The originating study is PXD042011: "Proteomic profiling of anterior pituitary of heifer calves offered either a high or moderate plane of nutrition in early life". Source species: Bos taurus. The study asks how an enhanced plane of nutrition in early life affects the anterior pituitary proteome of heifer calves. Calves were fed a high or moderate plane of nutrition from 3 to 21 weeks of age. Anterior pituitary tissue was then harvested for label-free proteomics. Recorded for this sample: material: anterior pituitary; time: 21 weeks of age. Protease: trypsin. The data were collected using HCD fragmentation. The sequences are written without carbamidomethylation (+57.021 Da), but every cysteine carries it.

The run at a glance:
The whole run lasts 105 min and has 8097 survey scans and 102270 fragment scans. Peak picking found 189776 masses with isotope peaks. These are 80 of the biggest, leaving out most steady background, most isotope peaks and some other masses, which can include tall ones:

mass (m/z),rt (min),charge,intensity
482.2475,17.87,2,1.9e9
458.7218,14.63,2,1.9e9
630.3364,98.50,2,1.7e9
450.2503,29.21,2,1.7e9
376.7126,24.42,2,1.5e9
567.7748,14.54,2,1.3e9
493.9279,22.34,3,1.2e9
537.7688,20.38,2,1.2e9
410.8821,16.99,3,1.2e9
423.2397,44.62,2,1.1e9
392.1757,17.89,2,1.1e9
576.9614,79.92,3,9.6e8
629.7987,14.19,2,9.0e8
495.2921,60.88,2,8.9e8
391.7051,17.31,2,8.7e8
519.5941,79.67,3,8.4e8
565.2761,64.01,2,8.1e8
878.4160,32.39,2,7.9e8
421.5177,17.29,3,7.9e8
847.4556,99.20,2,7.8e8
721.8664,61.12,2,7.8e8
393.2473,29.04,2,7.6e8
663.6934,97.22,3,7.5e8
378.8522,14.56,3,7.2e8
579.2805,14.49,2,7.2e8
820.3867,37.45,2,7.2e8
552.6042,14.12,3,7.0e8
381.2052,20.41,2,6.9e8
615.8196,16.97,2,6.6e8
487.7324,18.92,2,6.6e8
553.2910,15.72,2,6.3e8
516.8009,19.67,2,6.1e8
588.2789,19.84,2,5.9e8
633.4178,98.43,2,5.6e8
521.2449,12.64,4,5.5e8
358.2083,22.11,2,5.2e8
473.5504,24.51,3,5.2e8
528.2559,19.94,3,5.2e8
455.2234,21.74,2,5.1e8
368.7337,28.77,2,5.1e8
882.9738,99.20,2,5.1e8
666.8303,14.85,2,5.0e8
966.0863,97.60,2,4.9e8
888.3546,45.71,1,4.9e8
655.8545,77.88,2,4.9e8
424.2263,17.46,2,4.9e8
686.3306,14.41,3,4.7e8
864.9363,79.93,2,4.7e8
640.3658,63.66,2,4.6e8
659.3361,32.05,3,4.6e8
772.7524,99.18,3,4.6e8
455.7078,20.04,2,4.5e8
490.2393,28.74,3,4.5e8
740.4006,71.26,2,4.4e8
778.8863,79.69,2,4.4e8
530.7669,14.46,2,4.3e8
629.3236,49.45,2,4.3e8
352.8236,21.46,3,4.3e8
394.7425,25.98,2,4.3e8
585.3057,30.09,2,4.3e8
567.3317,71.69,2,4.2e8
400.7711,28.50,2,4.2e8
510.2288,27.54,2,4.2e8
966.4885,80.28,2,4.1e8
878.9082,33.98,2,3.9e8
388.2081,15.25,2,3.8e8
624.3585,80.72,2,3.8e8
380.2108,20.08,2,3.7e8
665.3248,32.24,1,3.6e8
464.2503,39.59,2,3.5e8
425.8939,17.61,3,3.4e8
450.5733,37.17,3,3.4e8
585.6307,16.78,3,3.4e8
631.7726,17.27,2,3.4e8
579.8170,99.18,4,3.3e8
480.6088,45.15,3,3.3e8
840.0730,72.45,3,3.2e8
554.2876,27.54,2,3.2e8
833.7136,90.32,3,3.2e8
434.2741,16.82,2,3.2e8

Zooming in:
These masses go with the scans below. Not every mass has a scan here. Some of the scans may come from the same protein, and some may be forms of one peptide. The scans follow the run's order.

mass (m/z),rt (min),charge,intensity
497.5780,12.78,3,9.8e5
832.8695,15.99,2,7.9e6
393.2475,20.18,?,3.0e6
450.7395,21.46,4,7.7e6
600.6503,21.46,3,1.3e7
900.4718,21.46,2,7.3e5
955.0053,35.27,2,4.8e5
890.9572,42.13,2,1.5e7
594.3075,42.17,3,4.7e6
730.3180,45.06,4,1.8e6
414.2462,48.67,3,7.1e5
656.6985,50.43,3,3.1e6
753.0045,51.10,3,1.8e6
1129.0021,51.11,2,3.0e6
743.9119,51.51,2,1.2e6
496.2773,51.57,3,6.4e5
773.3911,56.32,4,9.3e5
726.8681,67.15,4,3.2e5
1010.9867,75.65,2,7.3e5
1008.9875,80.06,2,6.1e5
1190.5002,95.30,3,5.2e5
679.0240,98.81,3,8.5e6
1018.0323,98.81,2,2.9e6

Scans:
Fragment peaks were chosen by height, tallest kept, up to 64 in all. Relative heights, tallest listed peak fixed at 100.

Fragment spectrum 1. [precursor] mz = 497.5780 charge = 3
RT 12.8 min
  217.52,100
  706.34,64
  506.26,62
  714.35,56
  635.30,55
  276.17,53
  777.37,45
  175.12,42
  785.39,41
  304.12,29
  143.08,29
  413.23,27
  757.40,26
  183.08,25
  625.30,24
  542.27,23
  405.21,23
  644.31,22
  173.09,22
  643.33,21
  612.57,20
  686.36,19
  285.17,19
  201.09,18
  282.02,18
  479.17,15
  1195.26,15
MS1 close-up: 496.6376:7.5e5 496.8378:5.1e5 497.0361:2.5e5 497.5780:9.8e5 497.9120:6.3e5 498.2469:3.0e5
Possible peptides:
1) RQQETAAAETETR, 0.99
From: Neurosecretory protein VGF (VGF, P86435)
Identified fragments:
int AA 143.08
int TA 173.09
y1 175.12
int AE-18 183.08
int AE 201.09
y2 276.17
b2 285.17
y3 405.21
b3 413.23
y4 506.26
b4 542.27
b5-18 625.30
y5 635.30
a6 686.36
y6 706.34
b6 714.35
a7 757.40
y7 777.37
b7 785.39

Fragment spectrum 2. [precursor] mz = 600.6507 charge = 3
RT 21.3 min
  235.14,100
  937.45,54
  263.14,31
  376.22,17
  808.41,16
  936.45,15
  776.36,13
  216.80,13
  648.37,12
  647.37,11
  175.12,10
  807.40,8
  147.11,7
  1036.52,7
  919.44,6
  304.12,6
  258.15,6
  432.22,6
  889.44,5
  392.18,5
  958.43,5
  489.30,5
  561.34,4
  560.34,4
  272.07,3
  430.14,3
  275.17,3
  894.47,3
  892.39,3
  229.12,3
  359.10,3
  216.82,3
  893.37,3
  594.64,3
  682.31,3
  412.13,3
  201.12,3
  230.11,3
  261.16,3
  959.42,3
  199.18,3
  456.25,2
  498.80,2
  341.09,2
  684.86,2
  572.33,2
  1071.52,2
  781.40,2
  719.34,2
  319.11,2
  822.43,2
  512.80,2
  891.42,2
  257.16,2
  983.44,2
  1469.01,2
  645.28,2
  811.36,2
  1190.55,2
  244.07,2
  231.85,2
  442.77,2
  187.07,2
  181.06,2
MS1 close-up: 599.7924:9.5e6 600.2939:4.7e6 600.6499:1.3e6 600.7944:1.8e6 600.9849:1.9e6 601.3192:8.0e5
Possible peptides:
1) ARRPETSLLGGTEAGER, 0.90
From: Neurosecretory protein VGF (VGF, P86435)
Identified fragments:
y1 175.12
y4 432.22
b8^2 456.25
b9^2 512.80
precursor-18^3 594.64
y6-17 645.28
b13^2 684.86
y7 719.34
y8 776.36
b7-17 781.40
y9 889.44
b8-17 894.47
y11-18 1071.52
Probably mixed in: YVECSALTQK (2+, m/z 599.79): y1 147.11, b2 263.14, y2 275.17, y3 376.22, b3 392.18, y4 489.30, y5 560.34, y6 647.37, y7 807.40, y8 936.45

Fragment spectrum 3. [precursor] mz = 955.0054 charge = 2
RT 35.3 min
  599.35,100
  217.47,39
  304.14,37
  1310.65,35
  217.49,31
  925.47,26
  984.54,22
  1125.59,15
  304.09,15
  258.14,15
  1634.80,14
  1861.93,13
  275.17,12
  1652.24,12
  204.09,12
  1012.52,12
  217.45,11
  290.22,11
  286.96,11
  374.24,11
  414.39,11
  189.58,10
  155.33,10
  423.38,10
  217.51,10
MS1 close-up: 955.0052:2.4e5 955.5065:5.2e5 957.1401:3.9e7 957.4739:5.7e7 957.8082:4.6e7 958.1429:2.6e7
Possible peptides:
1) KVGELQELSPNDPQVQK, 0.90
From: Cystatin E/M (CST6, Q5DPW9)
Identified fragments:
y2-17 258.14
y2 275.17
y3 374.24
y5 599.35
y8 925.47
b9 984.54
y9 1012.52
y10 1125.59
b12 1310.65

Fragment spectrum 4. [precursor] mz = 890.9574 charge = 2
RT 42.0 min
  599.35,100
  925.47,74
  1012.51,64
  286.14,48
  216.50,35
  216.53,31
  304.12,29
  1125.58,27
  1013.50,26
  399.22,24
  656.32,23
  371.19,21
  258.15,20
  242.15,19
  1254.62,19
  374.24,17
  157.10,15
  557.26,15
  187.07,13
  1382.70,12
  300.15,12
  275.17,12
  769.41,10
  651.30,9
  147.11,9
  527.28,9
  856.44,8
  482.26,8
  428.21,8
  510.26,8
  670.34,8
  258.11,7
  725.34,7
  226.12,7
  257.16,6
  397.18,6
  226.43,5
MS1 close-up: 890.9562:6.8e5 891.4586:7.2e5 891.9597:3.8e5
Against scan 3, the neutral mass is about 128.10 Da lighter. Shared peaks include that scan's y2, y3, y5, y8, y9 and y10. Moved by the same mass: that scan's b9 to 856.44 (b8 here).
Possible peptides:
1) VGELQELSPNDPQVQK, 0.99
From: Cystatin E/M (CST6, Q5DPW9)
Identified fragments:
y1 147.11
b2 157.10
int GE 187.07
int LQ 242.15
y2-18 257.16
int QE 258.11
a3 258.15
y2 275.17
b3 286.14
int GEL 300.15
int ELQ 371.19
y3 374.24
b4 399.22
int GELQ 428.21
b5-17 510.26
b5 527.28
y5 599.35
b6 656.32
b7 769.41
b8 856.44
y8 925.47
y9 1012.51
y10 1125.58
y11 1254.62
y12 1382.70

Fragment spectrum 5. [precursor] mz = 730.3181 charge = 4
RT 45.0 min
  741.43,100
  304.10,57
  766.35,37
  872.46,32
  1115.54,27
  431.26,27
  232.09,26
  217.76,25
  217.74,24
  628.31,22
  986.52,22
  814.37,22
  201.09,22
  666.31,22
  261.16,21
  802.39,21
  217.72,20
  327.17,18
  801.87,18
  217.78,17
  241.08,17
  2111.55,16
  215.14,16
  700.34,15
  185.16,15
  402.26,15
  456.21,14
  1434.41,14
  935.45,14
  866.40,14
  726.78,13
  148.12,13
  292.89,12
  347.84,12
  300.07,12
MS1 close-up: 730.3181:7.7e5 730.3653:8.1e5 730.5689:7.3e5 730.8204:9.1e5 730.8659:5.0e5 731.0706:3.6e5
Possible peptides:
1) GGEERVGEEDEEAAEAEAEAEEAERAR, 0.90
From: Neurosecretory protein VGF (VGF, P86435)
Identified fragments:
y3 402.26
b6 628.31
y12^2 666.31
y14^2 766.35
y15^2 801.87
b8 814.37
y16^2 866.40

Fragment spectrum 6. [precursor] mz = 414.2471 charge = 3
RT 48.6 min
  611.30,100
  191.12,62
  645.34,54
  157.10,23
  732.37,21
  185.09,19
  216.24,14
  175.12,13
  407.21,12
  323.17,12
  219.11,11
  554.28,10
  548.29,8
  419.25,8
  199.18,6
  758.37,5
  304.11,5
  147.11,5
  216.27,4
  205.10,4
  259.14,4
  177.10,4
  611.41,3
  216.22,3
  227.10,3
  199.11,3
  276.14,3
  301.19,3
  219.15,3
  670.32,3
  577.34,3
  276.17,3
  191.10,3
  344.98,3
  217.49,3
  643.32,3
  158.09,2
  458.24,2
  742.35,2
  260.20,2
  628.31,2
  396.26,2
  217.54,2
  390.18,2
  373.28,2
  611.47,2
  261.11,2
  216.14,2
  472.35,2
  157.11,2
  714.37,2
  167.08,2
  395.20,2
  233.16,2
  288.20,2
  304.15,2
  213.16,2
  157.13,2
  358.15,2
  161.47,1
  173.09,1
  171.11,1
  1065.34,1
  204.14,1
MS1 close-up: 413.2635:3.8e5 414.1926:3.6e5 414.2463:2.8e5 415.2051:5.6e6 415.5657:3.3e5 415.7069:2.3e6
Possible peptides:
1) SDRVPDVVLIK, 0.90
From: 60S ribosomal export protein NMD3 (NMD3, Q08DS5)
Identified fragments:
y1 147.11
y2 260.20
y3 373.28
b4 458.24
y4 472.35
y10^2 577.34
b6 670.32

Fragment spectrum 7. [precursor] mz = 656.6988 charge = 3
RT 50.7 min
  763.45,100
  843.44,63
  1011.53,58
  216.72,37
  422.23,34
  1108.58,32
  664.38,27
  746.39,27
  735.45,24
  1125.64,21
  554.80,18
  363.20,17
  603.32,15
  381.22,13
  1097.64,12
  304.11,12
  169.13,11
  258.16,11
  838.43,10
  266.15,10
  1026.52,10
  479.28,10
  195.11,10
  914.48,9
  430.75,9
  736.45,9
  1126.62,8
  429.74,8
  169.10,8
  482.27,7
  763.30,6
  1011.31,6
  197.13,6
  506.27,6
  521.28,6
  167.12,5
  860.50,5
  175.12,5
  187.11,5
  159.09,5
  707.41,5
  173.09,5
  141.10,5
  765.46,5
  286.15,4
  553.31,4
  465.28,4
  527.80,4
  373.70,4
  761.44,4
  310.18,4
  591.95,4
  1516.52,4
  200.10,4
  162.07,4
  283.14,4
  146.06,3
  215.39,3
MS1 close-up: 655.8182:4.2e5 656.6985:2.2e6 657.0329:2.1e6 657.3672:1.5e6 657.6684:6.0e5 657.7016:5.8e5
Possible peptides:
1) VPERAPLPPPAPPQFQAR, 0.99
From: Neurosecretory protein VGF (VGF, P86435)
Identified fragments:
int AP-28 141.10
int PP-28 167.12
int AP 169.10
a2 169.13
y1 175.12
int PP 195.11
b2 197.13
int QA 200.10
int PPA 266.15
int PPPA 363.20
y6^2 373.70
y7^2 422.23
b8^2 430.75
b9^2 479.28
b4 482.27
y9^2 506.27
y4 521.28
b10^2 527.80
b5 553.31
y10^2 554.80
y11^2 603.32
int PERAPL 664.38
y6 746.39
b7 763.45
y7 843.44
b8 860.50
y8 914.48
y9 1011.53
a11 1097.64
y10 1108.58
b11 1125.64

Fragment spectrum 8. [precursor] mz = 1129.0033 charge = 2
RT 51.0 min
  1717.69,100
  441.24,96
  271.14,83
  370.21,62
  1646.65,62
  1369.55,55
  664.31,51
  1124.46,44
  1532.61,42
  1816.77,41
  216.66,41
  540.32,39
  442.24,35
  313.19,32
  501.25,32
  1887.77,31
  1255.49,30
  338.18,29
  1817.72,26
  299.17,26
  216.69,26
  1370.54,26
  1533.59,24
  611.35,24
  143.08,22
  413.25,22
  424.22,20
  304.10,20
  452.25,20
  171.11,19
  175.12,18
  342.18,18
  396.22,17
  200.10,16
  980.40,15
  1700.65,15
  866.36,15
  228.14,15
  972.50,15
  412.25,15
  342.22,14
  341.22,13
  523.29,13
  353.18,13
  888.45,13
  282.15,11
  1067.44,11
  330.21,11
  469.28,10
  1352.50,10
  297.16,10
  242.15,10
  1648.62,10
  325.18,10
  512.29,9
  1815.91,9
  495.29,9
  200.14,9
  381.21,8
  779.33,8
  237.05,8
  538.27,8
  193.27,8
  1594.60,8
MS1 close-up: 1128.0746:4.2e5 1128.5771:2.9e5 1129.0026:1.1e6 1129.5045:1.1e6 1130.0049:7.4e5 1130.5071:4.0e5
Possible peptides:
1) AAQVAVANYNMGSNSDYYYR, 0.99
From: Cystatin E/M (CST6, Q5DPW9)
Identified fragments:
b2 143.08
int VA 171.11
y1 175.12
int AQ 200.10
int QV-28 200.14
int QV 228.14
int AVA 242.15
b3 271.14
int AQV 299.17
y2 338.18
int VAVA 341.22
a4 342.22
b4-17 353.18
b4 370.21
a5 413.25
b5-17 424.22
b5 441.24
y3 501.25
b6-17 523.29
b6 540.32
b7 611.35
y4 664.31
y5 779.33
y6 866.36
b9 888.45
y7 980.40
y8 1067.44
y9 1124.46
y10 1255.49
y11-17 1352.50
y11 1369.55
y12 1532.61
y13 1646.65
y14-17 1700.65
y14 1717.69
y15 1816.77
y16 1887.77

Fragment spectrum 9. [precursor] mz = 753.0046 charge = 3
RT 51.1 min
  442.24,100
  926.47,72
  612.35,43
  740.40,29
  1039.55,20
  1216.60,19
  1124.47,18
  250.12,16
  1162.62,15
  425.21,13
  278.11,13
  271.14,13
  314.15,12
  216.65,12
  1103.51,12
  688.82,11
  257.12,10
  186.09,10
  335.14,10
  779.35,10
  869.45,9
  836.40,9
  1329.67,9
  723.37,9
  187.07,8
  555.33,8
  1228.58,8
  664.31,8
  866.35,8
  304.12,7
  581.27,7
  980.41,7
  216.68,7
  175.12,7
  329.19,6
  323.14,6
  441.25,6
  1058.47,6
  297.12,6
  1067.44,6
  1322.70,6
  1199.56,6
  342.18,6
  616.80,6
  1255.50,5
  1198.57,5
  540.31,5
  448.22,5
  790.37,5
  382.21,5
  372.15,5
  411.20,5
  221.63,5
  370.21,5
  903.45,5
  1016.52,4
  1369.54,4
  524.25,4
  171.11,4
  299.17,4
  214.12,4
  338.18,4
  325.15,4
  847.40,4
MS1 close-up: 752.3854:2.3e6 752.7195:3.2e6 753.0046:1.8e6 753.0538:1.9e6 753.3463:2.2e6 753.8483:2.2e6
Same neutral mass as scan 8, at another charge and at about the same time. Shared peaks include scan 8's y4, y5, y6, y7, y8, y9, y10 and y11.
Possible peptides:
1) AAQVAVANYNMGSNSDYYYR, 0.90
From: Cystatin E/M (CST6, Q5DPW9)
Identified fragments:
y1 175.12
b3 271.14
y2 338.18
b4 370.21
b5 441.25
b6 540.31
y4 664.31
y5 779.35
y6 866.35
y7 980.41
y8 1067.44
y9 1124.47
y10 1255.50
y11 1369.54

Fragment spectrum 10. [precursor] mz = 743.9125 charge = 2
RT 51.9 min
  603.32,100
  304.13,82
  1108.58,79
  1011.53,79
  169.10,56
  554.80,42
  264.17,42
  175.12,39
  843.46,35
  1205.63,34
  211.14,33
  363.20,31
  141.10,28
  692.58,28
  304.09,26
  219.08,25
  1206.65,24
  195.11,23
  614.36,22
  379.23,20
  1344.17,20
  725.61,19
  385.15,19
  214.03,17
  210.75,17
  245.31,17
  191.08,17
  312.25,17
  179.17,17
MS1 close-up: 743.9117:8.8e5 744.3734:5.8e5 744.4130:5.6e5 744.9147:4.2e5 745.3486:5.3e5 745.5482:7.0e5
Relative to scan 7, the neutral mass is about 481.26 Da lighter. Recurring here: scan 7's y1, y7, y9, y10, y10^2 and y11^2. Moved by the same mass: scan 7's b8 to 379.23 (b4 here).
Possible peptides:
1) APLPPPAPPQFQAR, 0.90
From: Neurosecretory protein VGF (VGF, P86435)
Identified fragments:
a2 141.10
b2 169.10
y1 175.12
int PP 195.11
int PL 211.14
b3-18 264.17
int PPPA 363.20
b4 379.23
y10^2 554.80
y11^2 603.32
y7 843.46
y9 1011.53
y10 1108.58
y11 1205.63

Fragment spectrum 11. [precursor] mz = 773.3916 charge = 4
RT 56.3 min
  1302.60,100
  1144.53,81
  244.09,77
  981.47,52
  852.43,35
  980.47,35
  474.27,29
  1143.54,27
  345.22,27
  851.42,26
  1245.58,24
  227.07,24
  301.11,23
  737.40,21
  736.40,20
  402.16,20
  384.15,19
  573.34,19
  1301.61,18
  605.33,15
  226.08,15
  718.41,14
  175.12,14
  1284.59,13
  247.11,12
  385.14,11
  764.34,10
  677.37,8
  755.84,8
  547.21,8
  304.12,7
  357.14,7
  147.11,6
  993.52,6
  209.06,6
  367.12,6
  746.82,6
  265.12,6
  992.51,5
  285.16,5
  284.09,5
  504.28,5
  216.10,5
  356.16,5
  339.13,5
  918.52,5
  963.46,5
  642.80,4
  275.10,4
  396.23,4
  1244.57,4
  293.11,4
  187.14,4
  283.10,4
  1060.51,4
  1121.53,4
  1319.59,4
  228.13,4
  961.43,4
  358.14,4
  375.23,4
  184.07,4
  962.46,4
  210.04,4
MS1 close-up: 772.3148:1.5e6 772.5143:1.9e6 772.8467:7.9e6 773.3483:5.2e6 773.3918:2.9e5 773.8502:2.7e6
Possible peptides:
1) RPASPPAPGGSQQRPEEETAESLLTETVR, 0.90
From: Neurosecretory protein VGF (VGF, P86435)
Identified fragments:
y1 175.12
y3 375.23
y4 504.28
y5 605.33
b7 677.37
y6 718.41
y15^2 852.43
y8 918.52
b22-18^2 1121.53

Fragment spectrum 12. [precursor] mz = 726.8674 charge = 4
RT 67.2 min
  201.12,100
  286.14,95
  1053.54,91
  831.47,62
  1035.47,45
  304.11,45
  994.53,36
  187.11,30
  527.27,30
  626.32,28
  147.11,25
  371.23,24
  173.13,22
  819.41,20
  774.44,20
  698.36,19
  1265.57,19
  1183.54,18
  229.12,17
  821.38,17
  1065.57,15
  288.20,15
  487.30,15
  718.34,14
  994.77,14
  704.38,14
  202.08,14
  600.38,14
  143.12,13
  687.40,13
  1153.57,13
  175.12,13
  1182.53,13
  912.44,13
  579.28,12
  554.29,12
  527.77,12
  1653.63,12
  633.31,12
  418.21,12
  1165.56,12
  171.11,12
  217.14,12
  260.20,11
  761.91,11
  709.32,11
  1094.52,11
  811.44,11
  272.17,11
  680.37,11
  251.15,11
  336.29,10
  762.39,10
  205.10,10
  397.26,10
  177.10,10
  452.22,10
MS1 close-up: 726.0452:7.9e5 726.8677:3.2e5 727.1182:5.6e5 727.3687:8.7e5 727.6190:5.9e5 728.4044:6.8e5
Possible peptides:
1) DVFREATTDFTVDSRPLTQVGGDHIK, 0.90
From: Filamin B (FLNB, E1BKX7)
Identified fragments:
y1 147.11
a2 187.11
y2 260.20
y3 397.26
y6 626.32
b11-18^2 633.31
y13^2 704.38
b6 718.34
y14^2 761.91
y15^2 811.44
b7 819.41
b9 1035.47
b10 1182.53
b10+i 1183.54
b11-18 1265.57

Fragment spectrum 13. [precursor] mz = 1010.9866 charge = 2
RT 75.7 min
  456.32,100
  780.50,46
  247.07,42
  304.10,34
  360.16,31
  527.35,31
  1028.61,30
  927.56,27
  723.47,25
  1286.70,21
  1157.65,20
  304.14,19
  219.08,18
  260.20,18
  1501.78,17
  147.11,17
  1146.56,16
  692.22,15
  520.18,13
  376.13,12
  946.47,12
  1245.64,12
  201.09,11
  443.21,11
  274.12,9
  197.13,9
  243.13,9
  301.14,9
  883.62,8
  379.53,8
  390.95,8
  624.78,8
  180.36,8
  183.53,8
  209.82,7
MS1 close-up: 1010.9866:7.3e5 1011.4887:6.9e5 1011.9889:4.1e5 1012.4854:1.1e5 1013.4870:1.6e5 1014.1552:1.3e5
Possible peptides:
1) DMLCSQEETFGPVAPVIK, 0.99
From: Succinate-semialdehyde dehydrogenase (ALDH5A1, A0AAA9TXM1)
Identified fragments:
y1 147.11
int PV 197.13
a2 219.08
b2 247.07
y2 260.20
int LC 274.12
b3 360.16
int CSQ 376.13
y4 456.32
b4 520.18
y5 527.35
y7 723.47
y8 780.50
y9 927.56
y10 1028.61
y11 1157.65
y12 1286.70
y14 1501.78

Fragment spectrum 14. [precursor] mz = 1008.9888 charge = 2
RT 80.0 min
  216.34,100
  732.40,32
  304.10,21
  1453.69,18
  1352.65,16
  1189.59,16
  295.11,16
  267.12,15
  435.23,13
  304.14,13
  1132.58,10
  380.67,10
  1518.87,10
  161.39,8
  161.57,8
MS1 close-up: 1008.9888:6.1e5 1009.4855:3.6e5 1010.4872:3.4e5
Possible peptides:
1) YMIGVTYGGDDIPLSPYR, 0.90
From: Filamin B (FLNB, E1BKX7)
Identified fragments:
a2 267.12
b2 295.11
y3 435.23
y6 732.40
y10 1132.58
y11 1189.59
y12 1352.65
y13 1453.69

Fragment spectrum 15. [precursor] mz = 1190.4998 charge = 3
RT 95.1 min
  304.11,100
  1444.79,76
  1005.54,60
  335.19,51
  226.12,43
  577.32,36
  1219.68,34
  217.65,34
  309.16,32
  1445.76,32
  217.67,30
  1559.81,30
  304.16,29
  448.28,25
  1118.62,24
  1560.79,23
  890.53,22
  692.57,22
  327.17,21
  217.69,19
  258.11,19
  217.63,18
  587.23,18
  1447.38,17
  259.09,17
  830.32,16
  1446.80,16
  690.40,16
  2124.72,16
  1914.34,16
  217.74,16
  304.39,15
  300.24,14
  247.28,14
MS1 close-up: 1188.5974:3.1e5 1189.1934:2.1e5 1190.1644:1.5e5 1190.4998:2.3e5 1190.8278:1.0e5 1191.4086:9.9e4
Possible peptides:
1) EAEGAEEGGAEDEDDDEEMDPQTIDSLIELSTK picked at isotope +2, 0.90
From: Neurosecretory protein VGF (VGF, P86435)
Identified fragments:
int PQ 226.12
int AEG 258.11
int EE 259.09
int PQT-18 309.16
int PQT 327.17
y3 335.19
y4 448.28
y5 577.32
b6 587.23
y6 690.40
b9 830.32
y8 890.53
y9 1005.54
y10 1118.62
y11 1219.68
y13 1444.79
y14 1559.81

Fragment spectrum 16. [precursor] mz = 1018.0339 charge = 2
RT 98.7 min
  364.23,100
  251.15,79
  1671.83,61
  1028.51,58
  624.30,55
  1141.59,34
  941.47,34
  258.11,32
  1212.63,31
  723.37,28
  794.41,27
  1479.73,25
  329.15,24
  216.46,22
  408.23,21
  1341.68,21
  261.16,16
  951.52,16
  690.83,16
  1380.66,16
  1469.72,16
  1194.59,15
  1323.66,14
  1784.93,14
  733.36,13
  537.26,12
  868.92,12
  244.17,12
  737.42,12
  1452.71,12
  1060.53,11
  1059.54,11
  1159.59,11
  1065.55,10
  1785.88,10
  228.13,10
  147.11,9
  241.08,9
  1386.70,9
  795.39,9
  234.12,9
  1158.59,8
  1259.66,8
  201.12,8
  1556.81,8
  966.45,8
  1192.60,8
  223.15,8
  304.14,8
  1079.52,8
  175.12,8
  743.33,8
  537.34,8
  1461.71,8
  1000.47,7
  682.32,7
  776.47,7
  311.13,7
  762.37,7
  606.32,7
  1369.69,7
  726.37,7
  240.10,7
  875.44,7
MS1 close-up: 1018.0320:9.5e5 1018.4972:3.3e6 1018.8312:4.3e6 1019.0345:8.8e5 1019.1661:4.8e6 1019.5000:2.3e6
Possible peptides:
1) LHLPADDVVSIIEEVEEK, 0.90
From: Neurosecretory protein VGF (VGF, P86435)
Identified fragments:
y1 147.11
a2 223.15
b2 251.15
b3 364.23
y7 875.44
y15 1671.83
y16 1784.93

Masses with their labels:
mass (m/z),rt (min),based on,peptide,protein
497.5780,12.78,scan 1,RQQETAAAETETR,VGF
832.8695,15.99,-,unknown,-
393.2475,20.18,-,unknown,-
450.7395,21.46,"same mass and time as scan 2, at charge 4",ARRPETSLLGGTEAGER,VGF
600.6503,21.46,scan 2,ARRPETSLLGGTEAGER,VGF
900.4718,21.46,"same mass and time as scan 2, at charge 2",ARRPETSLLGGTEAGER,VGF
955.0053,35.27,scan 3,KVGELQELSPNDPQVQK,CST6
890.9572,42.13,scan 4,VGELQELSPNDPQVQK,CST6
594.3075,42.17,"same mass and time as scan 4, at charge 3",VGELQELSPNDPQVQK,CST6
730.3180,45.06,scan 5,GGEERVGEEDEEAAEAEAEAEEAERAR,VGF
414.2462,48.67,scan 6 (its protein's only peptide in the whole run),SDRVPDVVLIK,NMD3 (rests on one peptide)
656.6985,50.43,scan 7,VPERAPLPPPAPPQFQAR,VGF
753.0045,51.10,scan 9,AAQVAVANYNMGSNSDYYYR,CST6
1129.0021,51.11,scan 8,AAQVAVANYNMGSNSDYYYR,CST6
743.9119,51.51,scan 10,APLPPPAPPQFQAR,VGF
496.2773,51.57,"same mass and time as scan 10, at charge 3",APLPPPAPPQFQAR,VGF
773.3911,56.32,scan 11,RPASPPAPGGSQQRPEEETAESLLTETVR,VGF
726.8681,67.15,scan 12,DVFREATTDFTVDSRPLTQVGGDHIK,FLNB
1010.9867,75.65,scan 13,DMLCSQEETFGPVAPVIK,ALDH5A1
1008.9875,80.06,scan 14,YMIGVTYGGDDIPLSPYR,FLNB
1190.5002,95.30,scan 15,EAEGAEEGGAEDEDDDEEMDPQTIDSLIELSTK picked at isotope +2,VGF
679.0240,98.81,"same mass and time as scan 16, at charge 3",LHLPADDVVSIIEEVEEK,VGF
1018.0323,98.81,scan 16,LHLPADDVVSIIEEVEEK,VGF

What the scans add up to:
- Scans 1, 2, 5, 7, 10, 11, 15 and 16: 8 peptides of Neurosecretory protein VGF (VGF, P86435). These scans cover residues 93-121, 177-189, 218-235, 279-295, 374-400 and 432-482 of its 618 residues.
- Scans 3, 4, 8 and 9: 3 peptides of Cystatin E/M (CST6, Q5DPW9). These scans cover residues 34-70 of its 149 residues.
- Scans 12 and 14: 2 peptides of Filamin B (FLNB, E1BKX7). These scans cover residues 1242-1267 and 1619-1636 of its 2633 residues.